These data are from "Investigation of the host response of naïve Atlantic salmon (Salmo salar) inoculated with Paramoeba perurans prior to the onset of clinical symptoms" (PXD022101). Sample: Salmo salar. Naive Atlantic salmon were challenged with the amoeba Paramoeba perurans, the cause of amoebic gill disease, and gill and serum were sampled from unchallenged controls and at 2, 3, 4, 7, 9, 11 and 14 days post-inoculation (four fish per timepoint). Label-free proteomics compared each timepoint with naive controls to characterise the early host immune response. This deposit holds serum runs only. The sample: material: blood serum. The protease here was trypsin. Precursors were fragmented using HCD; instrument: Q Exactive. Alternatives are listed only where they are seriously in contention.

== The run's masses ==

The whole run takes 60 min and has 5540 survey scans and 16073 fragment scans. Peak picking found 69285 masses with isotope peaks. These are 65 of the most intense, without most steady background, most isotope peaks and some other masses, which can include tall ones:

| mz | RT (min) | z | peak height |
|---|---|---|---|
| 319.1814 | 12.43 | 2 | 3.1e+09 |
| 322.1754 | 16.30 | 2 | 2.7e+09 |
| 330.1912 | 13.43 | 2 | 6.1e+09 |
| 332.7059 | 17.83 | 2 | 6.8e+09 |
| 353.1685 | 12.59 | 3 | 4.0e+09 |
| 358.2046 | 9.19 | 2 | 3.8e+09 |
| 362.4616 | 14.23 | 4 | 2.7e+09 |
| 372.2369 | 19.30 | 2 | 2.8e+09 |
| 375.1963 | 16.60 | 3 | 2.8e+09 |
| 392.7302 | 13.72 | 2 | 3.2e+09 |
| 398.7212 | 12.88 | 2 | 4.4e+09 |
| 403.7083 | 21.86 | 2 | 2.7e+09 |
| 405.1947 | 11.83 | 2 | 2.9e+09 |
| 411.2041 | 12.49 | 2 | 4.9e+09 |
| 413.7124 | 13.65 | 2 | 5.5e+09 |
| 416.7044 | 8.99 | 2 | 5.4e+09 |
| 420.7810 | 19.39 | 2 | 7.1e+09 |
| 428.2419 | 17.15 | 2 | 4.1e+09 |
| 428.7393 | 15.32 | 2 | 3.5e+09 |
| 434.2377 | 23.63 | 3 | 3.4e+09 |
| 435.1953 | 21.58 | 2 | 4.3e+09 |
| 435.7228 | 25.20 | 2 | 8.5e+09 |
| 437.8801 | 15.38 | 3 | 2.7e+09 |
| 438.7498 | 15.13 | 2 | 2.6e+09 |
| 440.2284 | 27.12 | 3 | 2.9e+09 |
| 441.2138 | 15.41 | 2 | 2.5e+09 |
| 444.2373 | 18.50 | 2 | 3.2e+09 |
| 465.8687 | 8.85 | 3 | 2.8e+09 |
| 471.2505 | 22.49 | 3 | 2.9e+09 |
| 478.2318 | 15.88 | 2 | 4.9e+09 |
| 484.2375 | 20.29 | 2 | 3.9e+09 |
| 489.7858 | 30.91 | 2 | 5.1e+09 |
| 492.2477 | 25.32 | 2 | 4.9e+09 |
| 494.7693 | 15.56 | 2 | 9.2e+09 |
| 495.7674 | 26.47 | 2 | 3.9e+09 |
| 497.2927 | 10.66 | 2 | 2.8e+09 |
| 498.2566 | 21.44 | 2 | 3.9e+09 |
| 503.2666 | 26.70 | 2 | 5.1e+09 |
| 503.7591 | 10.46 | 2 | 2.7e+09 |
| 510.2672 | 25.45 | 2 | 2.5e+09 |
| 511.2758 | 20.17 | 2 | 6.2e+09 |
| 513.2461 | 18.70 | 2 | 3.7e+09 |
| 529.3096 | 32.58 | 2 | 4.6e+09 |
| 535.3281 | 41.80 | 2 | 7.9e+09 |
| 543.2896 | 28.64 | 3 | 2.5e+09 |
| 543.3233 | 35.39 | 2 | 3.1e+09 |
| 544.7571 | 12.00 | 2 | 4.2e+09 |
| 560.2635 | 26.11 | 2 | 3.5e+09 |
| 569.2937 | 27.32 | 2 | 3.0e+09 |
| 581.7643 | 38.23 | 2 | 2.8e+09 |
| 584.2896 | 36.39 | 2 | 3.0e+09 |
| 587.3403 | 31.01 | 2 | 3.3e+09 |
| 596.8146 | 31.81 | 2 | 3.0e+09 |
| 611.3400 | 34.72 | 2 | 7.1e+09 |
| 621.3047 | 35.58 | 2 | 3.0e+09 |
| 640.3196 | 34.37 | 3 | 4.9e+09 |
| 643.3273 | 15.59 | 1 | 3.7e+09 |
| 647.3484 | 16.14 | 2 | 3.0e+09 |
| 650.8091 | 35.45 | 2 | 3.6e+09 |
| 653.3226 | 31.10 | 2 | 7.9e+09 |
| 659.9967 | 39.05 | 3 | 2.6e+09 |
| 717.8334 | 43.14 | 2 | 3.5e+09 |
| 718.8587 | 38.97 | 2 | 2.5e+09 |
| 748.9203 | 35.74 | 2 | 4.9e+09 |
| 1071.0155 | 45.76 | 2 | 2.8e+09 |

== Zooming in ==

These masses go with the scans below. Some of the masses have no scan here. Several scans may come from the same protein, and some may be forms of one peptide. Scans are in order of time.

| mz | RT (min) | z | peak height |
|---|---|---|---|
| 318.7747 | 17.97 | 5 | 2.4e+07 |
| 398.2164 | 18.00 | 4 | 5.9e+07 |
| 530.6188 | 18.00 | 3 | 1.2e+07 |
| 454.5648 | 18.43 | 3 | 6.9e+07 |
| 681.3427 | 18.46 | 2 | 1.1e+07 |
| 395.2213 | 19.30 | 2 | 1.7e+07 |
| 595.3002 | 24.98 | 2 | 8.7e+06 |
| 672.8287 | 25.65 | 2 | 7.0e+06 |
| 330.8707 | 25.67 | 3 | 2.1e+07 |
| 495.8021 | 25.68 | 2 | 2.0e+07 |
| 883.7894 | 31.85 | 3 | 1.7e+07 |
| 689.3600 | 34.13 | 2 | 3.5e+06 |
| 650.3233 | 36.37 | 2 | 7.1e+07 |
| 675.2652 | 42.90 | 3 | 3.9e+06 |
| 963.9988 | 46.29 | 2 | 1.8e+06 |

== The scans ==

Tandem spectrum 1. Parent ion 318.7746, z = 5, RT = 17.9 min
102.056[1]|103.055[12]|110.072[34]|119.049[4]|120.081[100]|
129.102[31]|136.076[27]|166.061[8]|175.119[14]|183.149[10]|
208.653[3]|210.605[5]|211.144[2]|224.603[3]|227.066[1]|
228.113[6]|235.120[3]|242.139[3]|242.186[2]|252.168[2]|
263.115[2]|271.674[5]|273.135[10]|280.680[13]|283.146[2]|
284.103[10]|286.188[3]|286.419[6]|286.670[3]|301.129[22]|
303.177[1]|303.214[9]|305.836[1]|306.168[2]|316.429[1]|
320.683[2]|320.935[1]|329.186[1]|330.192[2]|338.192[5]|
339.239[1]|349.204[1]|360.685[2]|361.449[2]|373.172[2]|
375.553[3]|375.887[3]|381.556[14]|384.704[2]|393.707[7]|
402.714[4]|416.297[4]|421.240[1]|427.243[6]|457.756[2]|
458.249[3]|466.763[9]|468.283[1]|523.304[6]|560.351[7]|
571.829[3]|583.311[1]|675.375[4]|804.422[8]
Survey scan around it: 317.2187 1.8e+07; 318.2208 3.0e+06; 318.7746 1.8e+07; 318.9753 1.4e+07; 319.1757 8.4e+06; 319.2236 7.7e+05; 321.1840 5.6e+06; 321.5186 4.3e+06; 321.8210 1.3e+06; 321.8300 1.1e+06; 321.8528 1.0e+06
Peptide call: FYHPLKEDGSLKR
Confidence: 99%
Protein: LOW QUALITY PROTEIN: complement C3 (LOC106586139, A0A1S3PMF1)
Peak identities:
102.056 → imm E
110.072 → imm H
120.081 → imm F
136.076 → imm Y
175.119 → y1
183.149 → internal PL-28
208.653 → y3(2+)
211.144 → internal PL
224.603 → b3(2+)
235.120 → internal HP
242.186 → internal LK
252.168 → y4(2+)
271.674 → y5-18(2+)
273.135 → internal YH-28
280.680 → y5(2+)
283.146 → a2
286.188 → y2-17
301.129 → internal YH
303.214 → y2
329.186 → y6-18(2+)
338.192 → y6(2+)
339.239 → internal PLK
349.204 → y9(3+)
373.172 → internal KED
381.556 → y10(3+)
393.707 → y7-18(2+)
402.714 → y7(2+)
416.297 → y3
427.243 → y11(3+)
457.756 → y8-18(2+)
458.249 → y8-17(2+)
466.763 → y8(2+)
468.283 → internal PLKE
523.304 → y9(2+)
560.351 → y5
571.829 → y10(2+)
583.311 → internal PLKED
675.375 → y6
804.422 → y7

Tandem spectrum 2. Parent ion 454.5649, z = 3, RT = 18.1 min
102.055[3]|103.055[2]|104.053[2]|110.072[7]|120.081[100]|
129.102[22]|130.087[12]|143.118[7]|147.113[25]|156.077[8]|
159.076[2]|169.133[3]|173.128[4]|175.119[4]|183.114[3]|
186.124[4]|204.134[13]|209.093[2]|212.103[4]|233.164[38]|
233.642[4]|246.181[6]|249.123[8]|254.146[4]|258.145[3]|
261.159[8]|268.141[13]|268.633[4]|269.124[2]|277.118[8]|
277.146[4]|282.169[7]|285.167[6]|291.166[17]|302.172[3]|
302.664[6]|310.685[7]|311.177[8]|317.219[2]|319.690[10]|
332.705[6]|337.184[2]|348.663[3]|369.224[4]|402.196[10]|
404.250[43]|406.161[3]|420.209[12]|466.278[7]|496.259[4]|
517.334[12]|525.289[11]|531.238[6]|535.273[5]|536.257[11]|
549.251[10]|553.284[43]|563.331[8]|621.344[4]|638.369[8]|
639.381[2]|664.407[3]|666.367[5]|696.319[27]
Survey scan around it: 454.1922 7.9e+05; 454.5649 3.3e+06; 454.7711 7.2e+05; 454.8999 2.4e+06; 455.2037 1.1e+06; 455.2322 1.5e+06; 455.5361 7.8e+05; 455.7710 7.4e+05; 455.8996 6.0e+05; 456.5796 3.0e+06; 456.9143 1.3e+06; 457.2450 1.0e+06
Peptide call: QRPNGIFEESGK
Confidence: 99%
Protein: LOW QUALITY PROTEIN: complement C3 (LOC106586139, A0A1S3PMF1)
Peak identities:
102.055 → imm E
120.081 → imm F
129.102 → y1-18
130.087 → y1-17
147.113 → y1
186.124 → y2-18
204.134 → y2
212.103 → internal PN
233.164 → internal IF-28
249.123 → internal FE-28
261.159 → internal IF
268.141 → b2-17
268.633 → b5-17(2+)
269.124 → internal PNG
277.118 → internal FE
277.146 → b5(2+)
285.167 → b2
291.166 → y3
348.663 → y6(2+)
402.196 → y4-18
406.161 → internal FEE
420.209 → y4
496.259 → b4
525.289 → a5
531.238 → y5-18
535.273 → b5-18
549.251 → y5
553.284 → b5
638.369 → a6
666.367 → b6
696.319 → y6

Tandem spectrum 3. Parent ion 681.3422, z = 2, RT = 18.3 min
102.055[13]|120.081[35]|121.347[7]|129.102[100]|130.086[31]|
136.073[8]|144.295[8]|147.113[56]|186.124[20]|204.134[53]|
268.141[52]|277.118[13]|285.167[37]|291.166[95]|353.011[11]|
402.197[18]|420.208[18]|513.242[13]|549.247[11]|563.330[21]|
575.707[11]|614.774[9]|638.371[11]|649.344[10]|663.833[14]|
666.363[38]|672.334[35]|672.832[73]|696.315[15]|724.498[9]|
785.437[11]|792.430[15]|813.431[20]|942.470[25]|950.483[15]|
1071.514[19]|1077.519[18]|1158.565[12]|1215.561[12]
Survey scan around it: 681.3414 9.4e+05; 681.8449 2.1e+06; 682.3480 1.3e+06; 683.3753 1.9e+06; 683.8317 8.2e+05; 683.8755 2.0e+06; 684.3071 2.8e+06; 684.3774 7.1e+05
Same neutral mass as scan 2, in a different charge state and at about the same time. The peaks in common include scan 2's b2, b6, y1, y2, y3, y4, y5 and y6.
Peptide call: QRPNGIFEESGK
Confidence: 99%
Protein: LOW QUALITY PROTEIN: complement C3 (LOC106586139, A0A1S3PMF1)
Peak identities:
102.055 → imm E
120.081 → imm F
129.102 → y1-18
130.086 → y1-17
147.113 → y1
186.124 → y2-18
204.134 → y2
268.141 → b2-17
277.118 → internal FE
285.167 → b2
291.166 → y3
402.197 → y4-18
420.208 → y4
549.247 → y5
638.371 → a6
649.344 → b6-17
666.363 → b6
672.334 → precursor-18(2+)
672.832 → precursor-17(2+)
696.315 → y6
785.437 → a7
813.431 → b7
942.470 → b8
1071.514 → b9
1077.519 → y10
1158.565 → b10
1215.561 → b11

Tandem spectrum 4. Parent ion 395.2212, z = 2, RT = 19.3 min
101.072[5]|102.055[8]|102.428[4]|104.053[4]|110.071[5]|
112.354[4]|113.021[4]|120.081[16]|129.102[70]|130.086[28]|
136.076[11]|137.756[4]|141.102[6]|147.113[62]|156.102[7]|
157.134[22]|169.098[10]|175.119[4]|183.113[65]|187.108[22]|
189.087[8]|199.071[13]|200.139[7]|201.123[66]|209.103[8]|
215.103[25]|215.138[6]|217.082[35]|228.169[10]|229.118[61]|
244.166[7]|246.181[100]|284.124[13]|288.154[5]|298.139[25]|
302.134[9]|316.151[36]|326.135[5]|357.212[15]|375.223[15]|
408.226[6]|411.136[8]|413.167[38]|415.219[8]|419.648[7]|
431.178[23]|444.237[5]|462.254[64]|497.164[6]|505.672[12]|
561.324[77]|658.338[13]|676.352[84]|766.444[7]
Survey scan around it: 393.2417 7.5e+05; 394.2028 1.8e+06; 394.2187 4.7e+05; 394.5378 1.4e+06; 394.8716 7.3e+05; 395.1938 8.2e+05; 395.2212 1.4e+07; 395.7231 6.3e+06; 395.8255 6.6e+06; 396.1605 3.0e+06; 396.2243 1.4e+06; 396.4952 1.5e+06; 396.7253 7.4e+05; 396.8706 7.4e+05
Peptide call: LDVSEVK
Confidence: 99%
Protein: LOW QUALITY PROTEIN: complement C3 (LOC106586139, A0A1S3PMF1)
Peak identities:
102.055 → imm E
129.102 → y1-18
130.086 → y1-17
147.113 → y1
169.098 → internal VS-18
187.108 → internal VS
189.087 → internal SE-28
199.071 → internal SE-18
201.123 → a2
215.103 → internal DV
217.082 → internal SE
228.169 → y2-18
229.118 → b2
246.181 → y2
284.124 → internal DVS-18
298.139 → internal VSE-18
302.134 → internal DVS
316.151 → internal VSE
357.212 → y3-18
375.223 → y3
415.219 → b4
431.178 → internal DVSE
462.254 → y4
561.324 → y5
658.338 → y6-18
676.352 → y6

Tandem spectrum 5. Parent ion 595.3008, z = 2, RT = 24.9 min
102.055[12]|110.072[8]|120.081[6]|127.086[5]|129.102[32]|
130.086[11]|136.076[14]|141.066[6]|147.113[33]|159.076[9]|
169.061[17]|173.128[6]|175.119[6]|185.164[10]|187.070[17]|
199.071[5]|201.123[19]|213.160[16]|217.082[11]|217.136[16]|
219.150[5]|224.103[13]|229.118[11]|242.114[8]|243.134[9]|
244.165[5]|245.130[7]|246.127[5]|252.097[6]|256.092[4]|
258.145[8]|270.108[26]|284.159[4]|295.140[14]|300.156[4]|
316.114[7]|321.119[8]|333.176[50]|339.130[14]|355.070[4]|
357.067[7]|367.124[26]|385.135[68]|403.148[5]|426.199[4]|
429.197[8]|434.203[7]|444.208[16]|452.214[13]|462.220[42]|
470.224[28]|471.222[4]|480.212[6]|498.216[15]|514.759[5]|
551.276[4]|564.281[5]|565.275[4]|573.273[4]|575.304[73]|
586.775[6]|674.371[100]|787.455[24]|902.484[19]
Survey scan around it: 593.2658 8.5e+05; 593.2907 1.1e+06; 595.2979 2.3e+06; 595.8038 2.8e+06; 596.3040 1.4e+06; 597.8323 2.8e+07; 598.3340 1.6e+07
Peptide call: EGTDIVLEGEK
Confidence: 99%
Protein: LOW QUALITY PROTEIN: complement C3 (LOC106586139, A0A1S3PMF1)
Peak identities:
102.055 → a1
129.102 → y1-18
130.086 → y1-17
147.113 → y1
159.076 → a2
169.061 → b2-18
185.164 → internal IV-28
187.070 → b2
199.071 → internal TD-18
201.123 → internal DI-28
213.160 → internal IV
217.082 → internal TD
229.118 → internal DI
243.134 → internal LE
258.145 → y2-18
270.108 → b3-18
300.156 → internal LEG
316.114 → internal EGE
333.176 → y3
385.135 → b4-18
403.148 → b4
429.197 → internal LEGE
444.208 → y4-18
462.220 → y4
498.216 → b5-18
575.304 → y5
674.371 → y6
787.455 → y7
902.484 → y8

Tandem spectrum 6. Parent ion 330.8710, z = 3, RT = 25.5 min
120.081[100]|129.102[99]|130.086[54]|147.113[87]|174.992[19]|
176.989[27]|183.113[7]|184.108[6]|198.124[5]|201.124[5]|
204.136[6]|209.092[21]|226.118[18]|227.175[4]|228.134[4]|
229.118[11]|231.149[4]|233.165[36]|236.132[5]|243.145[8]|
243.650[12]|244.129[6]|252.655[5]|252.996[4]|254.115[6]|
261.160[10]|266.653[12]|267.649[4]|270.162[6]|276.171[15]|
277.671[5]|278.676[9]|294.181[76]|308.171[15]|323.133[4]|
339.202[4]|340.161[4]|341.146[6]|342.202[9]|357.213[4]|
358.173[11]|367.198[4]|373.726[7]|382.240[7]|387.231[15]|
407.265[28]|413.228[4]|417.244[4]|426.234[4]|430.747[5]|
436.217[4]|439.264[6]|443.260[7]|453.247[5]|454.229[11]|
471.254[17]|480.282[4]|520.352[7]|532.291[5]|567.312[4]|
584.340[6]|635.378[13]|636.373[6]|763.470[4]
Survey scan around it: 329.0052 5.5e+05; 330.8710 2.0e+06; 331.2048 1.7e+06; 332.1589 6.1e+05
Peptide call: LNKDILFK
Confidence: 99%
Protein: LOW QUALITY PROTEIN: complement C3 (LOC106586139, A0A1S3PMF1)
Peak identities:
120.081 → imm F
129.102 → y1-18
130.086 → y1-17
147.113 → y1
201.124 → internal DI-28
204.136 → y3(2+)
227.175 → internal IL
228.134 → b2
229.118 → internal DI
233.165 → internal LF-28
236.132 → b4(2+)
243.145 → internal NK
244.129 → internal KD
261.160 → internal LF
276.171 → y2-18
294.181 → y2
339.202 → b3-17
342.202 → internal DIL
357.213 → internal KDI
358.173 → internal NKD
373.726 → y6-17(2+)
382.240 → y6(2+)
407.265 → y3
430.747 → y7-17(2+)
439.264 → y7(2+)
443.260 → a4
453.247 → b4-18
454.229 → b4-17
471.254 → b4
520.352 → y4
567.312 → b5-17
584.340 → b5
635.378 → y5
763.470 → y6

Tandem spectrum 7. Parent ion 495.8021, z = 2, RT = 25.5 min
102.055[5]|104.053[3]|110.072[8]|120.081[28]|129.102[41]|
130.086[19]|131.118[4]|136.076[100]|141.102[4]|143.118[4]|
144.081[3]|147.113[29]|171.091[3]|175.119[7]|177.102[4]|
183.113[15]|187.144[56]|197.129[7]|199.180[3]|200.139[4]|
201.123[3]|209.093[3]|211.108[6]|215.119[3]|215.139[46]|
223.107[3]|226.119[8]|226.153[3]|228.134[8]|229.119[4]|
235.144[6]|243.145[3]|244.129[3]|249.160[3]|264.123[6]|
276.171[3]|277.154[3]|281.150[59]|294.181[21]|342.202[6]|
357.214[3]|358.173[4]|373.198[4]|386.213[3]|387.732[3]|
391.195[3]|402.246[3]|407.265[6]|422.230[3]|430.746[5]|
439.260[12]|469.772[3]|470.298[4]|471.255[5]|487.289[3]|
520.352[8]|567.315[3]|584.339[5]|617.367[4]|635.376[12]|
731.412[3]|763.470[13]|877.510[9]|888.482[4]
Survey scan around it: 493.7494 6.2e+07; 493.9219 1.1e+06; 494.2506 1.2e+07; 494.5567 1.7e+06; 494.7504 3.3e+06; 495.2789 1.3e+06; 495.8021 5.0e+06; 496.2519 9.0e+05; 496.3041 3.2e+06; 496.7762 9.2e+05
The same neutral mass as scan 6, in a different charge state and at about the same time. Recurring here: scan 6's b5, y1, y2, y3, y4, y5, y6 and y7(2+).
Peptide call: LNKDILFK
Confidence: 99%
Protein: LOW QUALITY PROTEIN: complement C3 (LOC106586139, A0A1S3PMF1)
Peak identities:
120.081 → imm F
129.102 → y1-18
130.086 → y1-17
147.113 → y1
200.139 → a2
211.108 → b2-17
228.134 → b2
276.171 → y2-18
277.154 → y2-17
294.181 → y2
342.202 → internal DIL
357.214 → internal KDI
358.173 → internal NKD
407.265 → y3
430.746 → y7-17(2+)
439.260 → y7(2+)
470.298 → internal KDIL
471.255 → b4
487.289 → precursor-17(2+)
520.352 → y4
567.315 → b5-17
584.339 → b5
617.367 → y5-18
635.376 → y5
763.470 → y6
877.510 → y7

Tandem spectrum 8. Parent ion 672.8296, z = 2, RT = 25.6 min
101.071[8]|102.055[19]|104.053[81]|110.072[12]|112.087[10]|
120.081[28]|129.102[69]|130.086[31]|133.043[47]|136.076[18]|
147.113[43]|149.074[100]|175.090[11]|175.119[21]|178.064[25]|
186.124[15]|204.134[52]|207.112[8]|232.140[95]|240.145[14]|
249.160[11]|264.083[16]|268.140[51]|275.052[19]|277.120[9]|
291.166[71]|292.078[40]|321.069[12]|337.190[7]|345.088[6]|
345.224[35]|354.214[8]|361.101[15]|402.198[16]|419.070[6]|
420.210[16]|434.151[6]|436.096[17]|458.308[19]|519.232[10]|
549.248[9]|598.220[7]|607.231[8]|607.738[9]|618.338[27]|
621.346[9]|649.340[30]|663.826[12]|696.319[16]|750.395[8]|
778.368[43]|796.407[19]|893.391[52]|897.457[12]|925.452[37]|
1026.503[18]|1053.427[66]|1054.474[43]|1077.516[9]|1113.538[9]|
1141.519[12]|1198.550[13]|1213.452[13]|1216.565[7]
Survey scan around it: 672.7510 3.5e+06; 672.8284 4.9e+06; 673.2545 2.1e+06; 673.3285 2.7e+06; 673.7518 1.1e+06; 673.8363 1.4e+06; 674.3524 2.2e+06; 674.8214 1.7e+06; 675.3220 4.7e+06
Against scan 3, this peptide measures about 17.03 Da lighter. The peaks in common include scan 3's y1, y2, y3, y4, y5, y6 and y10. Shifted by that mass: that scan's b2 to 268.140, b6 to 649.340, b7 to 796.407, b8 to 925.452, b10 to 1141.519.
Peptide call: (pyro)-QRPNGIFEESGK
Confidence: 99%
Protein: LOW QUALITY PROTEIN: complement C3 (LOC106586139, A0A1S3PMF1)
Peak identities:
101.071 → imm Q
102.055 → imm E
112.087 → imm R-17
120.081 → imm F
129.102 → y1-18
130.086 → y1-17
147.113 → y1
186.124 → y2-18
204.134 → y2
240.145 → a2
268.140 → b2
291.166 → y3
402.198 → y4-18
420.210 → y4
519.232 → b5-17
549.248 → y5
621.346 → a6
649.340 → b6
663.826 → precursor-18(2+)
696.319 → y6
796.407 → b7
897.457 → a8
925.452 → b8
1077.516 → y10
1113.538 → a10
1141.519 → b10
1198.550 → b11
Further peaks fit a co-eluting peptide: MC(cam)C(cam)DC(cam)C(cam)LLGR, 2+, precursor 672.75. Ions: y1 175.119, y2 232.140, b2 292.078, y3 345.224, y4 458.308, y5 618.338, y6 778.368, y7 893.391, y8 1053.427, y9 1213.452

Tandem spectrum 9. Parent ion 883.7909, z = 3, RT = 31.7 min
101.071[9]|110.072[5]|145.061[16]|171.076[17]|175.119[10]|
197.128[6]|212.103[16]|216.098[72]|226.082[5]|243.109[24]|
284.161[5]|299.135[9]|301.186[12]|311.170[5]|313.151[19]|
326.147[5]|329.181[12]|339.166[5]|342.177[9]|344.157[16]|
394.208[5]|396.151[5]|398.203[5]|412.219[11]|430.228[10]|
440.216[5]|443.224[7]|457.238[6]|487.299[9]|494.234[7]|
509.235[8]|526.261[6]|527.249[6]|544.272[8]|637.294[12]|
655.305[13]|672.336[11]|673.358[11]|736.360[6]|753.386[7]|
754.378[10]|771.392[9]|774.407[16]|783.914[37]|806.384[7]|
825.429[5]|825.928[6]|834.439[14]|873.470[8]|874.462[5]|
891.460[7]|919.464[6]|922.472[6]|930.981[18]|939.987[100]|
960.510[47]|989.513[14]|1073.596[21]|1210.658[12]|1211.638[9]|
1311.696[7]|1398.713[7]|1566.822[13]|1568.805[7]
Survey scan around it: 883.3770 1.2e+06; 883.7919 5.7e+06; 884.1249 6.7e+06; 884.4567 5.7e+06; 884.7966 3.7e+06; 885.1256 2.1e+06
Peptide call: SGALTNQVPNTPASTHISVTGEQLAR
Confidence: 99%
Protein: LOW QUALITY PROTEIN: complement C3 (LOC106586139, A0A1S3PMF1)
Peak identities:
101.071 → imm Q
110.072 → imm H
145.061 → b2
175.119 → y1
197.128 → internal VP
212.103 → internal PN
216.098 → b3
243.109 → internal NQ
301.186 → a4
311.170 → b4-18
313.151 → internal PNT
326.147 → internal STH
329.181 → b4
342.177 → internal NQV
344.157 → internal TNQ
412.219 → b5-18
430.228 → b5
443.224 → internal TNQV
457.238 → internal LTNQ
487.299 → y4
494.234 → internal PASTH
526.261 → b6-18
527.249 → b6-17
544.272 → b6
655.305 → b7-17
672.336 → b7
673.358 → y6
753.386 → b8-18
754.378 → b8-17
771.392 → b8
774.407 → y7
783.914 → y15(2+)
825.429 → y16-18(2+)
825.928 → y16-17(2+)
834.439 → y16(2+)
873.470 → y8
891.460 → y17(2+)
930.981 → y18-18(2+)
939.987 → y18(2+)
960.510 → y9
989.513 → y19(2+)
1073.596 → y10
1210.658 → y11
1311.696 → y12
1566.822 → y15

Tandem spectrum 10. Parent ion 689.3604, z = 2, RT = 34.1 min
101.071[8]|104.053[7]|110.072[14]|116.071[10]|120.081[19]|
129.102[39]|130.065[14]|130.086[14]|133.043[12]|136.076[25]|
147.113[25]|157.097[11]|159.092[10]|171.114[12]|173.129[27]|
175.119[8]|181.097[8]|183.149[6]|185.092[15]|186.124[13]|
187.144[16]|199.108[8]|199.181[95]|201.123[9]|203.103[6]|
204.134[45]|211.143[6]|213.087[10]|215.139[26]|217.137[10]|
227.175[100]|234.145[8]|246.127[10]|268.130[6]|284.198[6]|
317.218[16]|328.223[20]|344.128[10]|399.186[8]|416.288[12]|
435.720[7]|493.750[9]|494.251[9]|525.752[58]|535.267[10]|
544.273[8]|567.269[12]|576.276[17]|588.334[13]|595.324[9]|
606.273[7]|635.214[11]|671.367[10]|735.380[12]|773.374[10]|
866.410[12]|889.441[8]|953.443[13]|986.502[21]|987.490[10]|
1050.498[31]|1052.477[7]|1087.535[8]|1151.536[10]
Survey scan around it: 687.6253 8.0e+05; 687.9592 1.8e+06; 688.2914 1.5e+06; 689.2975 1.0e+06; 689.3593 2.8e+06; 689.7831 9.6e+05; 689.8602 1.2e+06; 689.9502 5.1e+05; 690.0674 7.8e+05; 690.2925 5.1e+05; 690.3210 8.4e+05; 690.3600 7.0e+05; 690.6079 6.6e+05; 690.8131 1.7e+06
Peptide call: ILTPSMM(ox)GDVLGK
Confidence: 90%
Other contenders: ILTPSM(ox)MGDVLGK (10%)
Protein: LOW QUALITY PROTEIN: complement C3 (LOC106586139, A0A1S3PMF1)
Peak identities, assuming the first:
104.053 → imm M
129.102 → y1-18
130.086 → y1-17
147.113 → y1
157.097 → internal PS-28
171.114 → internal LG
181.097 → internal TP-18
185.092 → internal PS
186.124 → y2-18
187.144 → internal LT-28
199.108 → internal TP
199.181 → a2
204.134 → y2
215.139 → internal LT
227.175 → b2
317.218 → y3
328.223 → b3
416.288 → y4
493.750 → y10-64(2+)
494.251 → y10-64(2+) iso1
525.752 → y10(2+)
544.273 → y11-64(2+)
567.269 → y11-18(2+)
576.276 → y11(2+)
588.334 → y6
635.214 → internal PSMM(ox)GD
866.410 → y8
889.441 → y9-64
953.443 → y9
986.502 → y10-64
1050.498 → y10
1151.536 → y11

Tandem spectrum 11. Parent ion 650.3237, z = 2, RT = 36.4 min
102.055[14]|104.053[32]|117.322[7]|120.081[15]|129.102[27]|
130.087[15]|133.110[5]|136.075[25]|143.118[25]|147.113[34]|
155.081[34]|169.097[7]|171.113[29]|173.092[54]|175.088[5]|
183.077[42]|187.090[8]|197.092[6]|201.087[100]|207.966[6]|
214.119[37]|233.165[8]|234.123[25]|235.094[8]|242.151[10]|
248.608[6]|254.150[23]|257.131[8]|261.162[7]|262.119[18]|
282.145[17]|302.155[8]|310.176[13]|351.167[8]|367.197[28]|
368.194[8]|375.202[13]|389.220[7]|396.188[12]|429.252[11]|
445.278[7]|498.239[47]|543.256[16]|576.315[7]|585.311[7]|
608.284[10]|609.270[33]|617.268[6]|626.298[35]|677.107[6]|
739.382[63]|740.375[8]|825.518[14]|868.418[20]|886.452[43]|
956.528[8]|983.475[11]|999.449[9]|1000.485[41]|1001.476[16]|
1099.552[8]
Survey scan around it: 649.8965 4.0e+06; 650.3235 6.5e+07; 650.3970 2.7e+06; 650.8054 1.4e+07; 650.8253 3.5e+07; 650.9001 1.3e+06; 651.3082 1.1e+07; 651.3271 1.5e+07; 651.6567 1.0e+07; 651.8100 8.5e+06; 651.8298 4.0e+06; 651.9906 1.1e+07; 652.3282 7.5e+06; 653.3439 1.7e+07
Peptide call: EAVNFIQMGYK
Confidence: 99%
Protein: LOW QUALITY PROTEIN: complement C3 (LOC106586139, A0A1S3PMF1)
Peak identities:
102.055 → a1
104.053 → imm M
120.081 → imm F
129.102 → y1-18
130.087 → y1-17
136.075 → imm Y
147.113 → y1
173.092 → a2
183.077 → b2-18
201.087 → b2
214.119 → internal VN
233.165 → internal FI-28
234.123 → internal NF-28
242.151 → internal IQ
261.162 → internal FI
262.119 → internal NF
282.145 → b3-18
310.176 → y2
367.197 → y3
375.202 → internal NFI
389.220 → internal FIQ
396.188 → b4-18
498.239 → y4
543.256 → b5-18
609.270 → y5-17
626.298 → y5
739.382 → y6
886.452 → y7
983.475 → y8-17
1000.485 → y8
1099.552 → y9
Further peaks fit a co-eluting peptide: VAMMEYMAQVK, 2+, precursor 650.81. Ions: b2 171.113, b3 302.155, y4 445.278, y5 576.315, y7 868.418

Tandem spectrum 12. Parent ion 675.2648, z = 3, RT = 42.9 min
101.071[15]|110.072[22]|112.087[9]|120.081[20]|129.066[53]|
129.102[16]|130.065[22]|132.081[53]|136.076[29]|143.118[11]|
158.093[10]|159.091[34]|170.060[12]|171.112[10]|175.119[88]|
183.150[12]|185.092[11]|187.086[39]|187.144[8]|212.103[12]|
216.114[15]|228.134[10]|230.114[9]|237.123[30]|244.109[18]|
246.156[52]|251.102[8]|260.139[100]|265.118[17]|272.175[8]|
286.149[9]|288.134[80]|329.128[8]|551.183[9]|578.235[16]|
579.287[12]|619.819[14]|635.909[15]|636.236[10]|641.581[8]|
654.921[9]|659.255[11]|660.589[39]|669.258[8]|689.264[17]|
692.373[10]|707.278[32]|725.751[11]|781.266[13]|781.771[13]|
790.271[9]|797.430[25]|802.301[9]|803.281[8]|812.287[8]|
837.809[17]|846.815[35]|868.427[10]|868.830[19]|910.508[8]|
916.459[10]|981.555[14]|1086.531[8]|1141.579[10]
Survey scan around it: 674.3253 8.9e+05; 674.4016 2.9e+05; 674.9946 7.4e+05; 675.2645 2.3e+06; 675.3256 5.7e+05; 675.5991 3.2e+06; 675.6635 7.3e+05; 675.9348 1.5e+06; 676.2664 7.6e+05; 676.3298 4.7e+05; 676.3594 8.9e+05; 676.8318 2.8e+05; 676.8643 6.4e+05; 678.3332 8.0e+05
Peptide call: TWIEYWPTSDEC(cam)NER plus a calcium ion in place of two protons (+37.947 Da), site not determined
Confidence: 40%
Protein: LOW QUALITY PROTEIN: complement C3 (LOC106586139, A0A1S3PMF1), if the peptide is right
Peak identities:
112.087 → imm R-17
136.076 → imm Y
158.093 → y1-17
159.091 → imm W
175.119 → y1
260.139 → a2
286.149 → y2-18
288.134 → b2
578.235 → y4
641.581 → y14(3+)
669.258 → precursor-18(3+)
689.264 → y5-18
707.278 → y5
803.281 → y12-18(2+)
812.287 → y12(2+)
868.830 → y13(2+)

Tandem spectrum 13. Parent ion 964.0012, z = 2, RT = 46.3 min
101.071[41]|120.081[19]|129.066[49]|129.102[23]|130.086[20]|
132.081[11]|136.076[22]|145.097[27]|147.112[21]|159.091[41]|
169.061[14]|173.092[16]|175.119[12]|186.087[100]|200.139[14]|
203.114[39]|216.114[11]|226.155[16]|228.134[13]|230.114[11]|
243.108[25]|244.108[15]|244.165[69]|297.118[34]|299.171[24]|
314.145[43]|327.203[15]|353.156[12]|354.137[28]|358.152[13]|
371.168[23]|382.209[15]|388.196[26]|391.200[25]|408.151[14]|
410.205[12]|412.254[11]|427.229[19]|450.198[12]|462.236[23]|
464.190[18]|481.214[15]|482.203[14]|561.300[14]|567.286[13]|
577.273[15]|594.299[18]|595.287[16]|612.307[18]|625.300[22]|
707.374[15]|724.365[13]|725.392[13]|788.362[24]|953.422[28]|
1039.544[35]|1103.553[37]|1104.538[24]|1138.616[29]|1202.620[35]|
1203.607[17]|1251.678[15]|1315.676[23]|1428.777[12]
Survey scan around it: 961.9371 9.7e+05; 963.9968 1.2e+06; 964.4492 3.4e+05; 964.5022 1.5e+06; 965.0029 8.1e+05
Peptide call: GAGQGQLLVTTLYYAM(ox)PK
Confidence: 99%
Protein: LOW QUALITY PROTEIN: complement C3 (LOC106586139, A0A1S3PMF1)
Peak identities:
101.071 → a2
129.066 → b2
129.102 → y1-18
130.086 → y1-17
136.076 → imm Y
147.112 → y1
186.087 → b3
226.155 → y2-18
243.108 → internal GQG
244.165 → y2
297.118 → b4-17
299.171 → internal GQL
314.145 → b4
327.203 → y3-64
353.156 → b5-18
354.137 → b5-17
371.168 → b5
391.200 → y3
412.254 → internal GQLL
427.229 → internal QGQL
462.236 → y4
481.214 → b6-18
482.203 → b6-17
561.300 → y5-64
594.299 → b7-18
595.287 → b7-17
612.307 → b7
625.300 → y5
724.365 → y6-64
725.392 → b8
788.362 → y6
1039.544 → y9-64
1138.616 → y10-64
1202.620 → y10
1428.777 → y12

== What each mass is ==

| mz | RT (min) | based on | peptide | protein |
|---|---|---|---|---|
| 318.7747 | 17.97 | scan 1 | FYHPLKEDGSLKR | LOW QUALITY PROTEIN: complement C3 (A0A1S3PMF1) |
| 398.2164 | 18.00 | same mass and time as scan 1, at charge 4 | FYHPLKEDGSLKR | LOW QUALITY PROTEIN: complement C3 (A0A1S3PMF1) |
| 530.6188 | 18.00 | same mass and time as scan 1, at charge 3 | FYHPLKEDGSLKR | LOW QUALITY PROTEIN: complement C3 (A0A1S3PMF1) |
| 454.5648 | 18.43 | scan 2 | QRPNGIFEESGK | LOW QUALITY PROTEIN: complement C3 (A0A1S3PMF1) |
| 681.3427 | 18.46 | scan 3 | QRPNGIFEESGK | LOW QUALITY PROTEIN: complement C3 (A0A1S3PMF1) |
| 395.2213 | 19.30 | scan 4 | LDVSEVK | LOW QUALITY PROTEIN: complement C3 (A0A1S3PMF1) |
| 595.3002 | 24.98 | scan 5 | EGTDIVLEGEK | LOW QUALITY PROTEIN: complement C3 (A0A1S3PMF1) |
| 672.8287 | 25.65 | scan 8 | (pyro)-QRPNGIFEESGK | LOW QUALITY PROTEIN: complement C3 (A0A1S3PMF1) |
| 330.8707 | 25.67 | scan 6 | LNKDILFK | LOW QUALITY PROTEIN: complement C3 (A0A1S3PMF1) |
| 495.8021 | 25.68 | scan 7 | LNKDILFK | LOW QUALITY PROTEIN: complement C3 (A0A1S3PMF1) |
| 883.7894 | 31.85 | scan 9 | SGALTNQVPNTPASTHISVTGEQLAR | LOW QUALITY PROTEIN: complement C3 (A0A1S3PMF1) |
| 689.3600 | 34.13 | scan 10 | ILTPSMM(ox)GDVLGK (site uncertain) | LOW QUALITY PROTEIN: complement C3 (A0A1S3PMF1) |
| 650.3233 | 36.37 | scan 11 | EAVNFIQMGYK | LOW QUALITY PROTEIN: complement C3 (A0A1S3PMF1) |
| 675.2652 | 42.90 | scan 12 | TWIEYWPTSDEC(cam)NER + a calcium ion in place of two protons (+37.947 Da) (site open) (only a guess) | LOW QUALITY PROTEIN: complement C3 (A0A1S3PMF1), if the peptide is right |
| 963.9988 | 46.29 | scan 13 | GAGQGQLLVTTLYYAM(ox)PK | LOW QUALITY PROTEIN: complement C3 (A0A1S3PMF1) |

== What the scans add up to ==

- Scans 1, 2, 3, 4, 5, 6, 7, 8, 9, 10, 11 and 13: 9 peptides of LOW QUALITY PROTEIN: complement C3 (LOC106586139, A0A1S3PMF1). These scans cover residues 950-975, 1030-1040, 1098-1122, 1186-1193, 1323-1340, 1478-1490, 1510-1516 and 1556-1566 of its 1649 residues. Scan 12 may belong here too.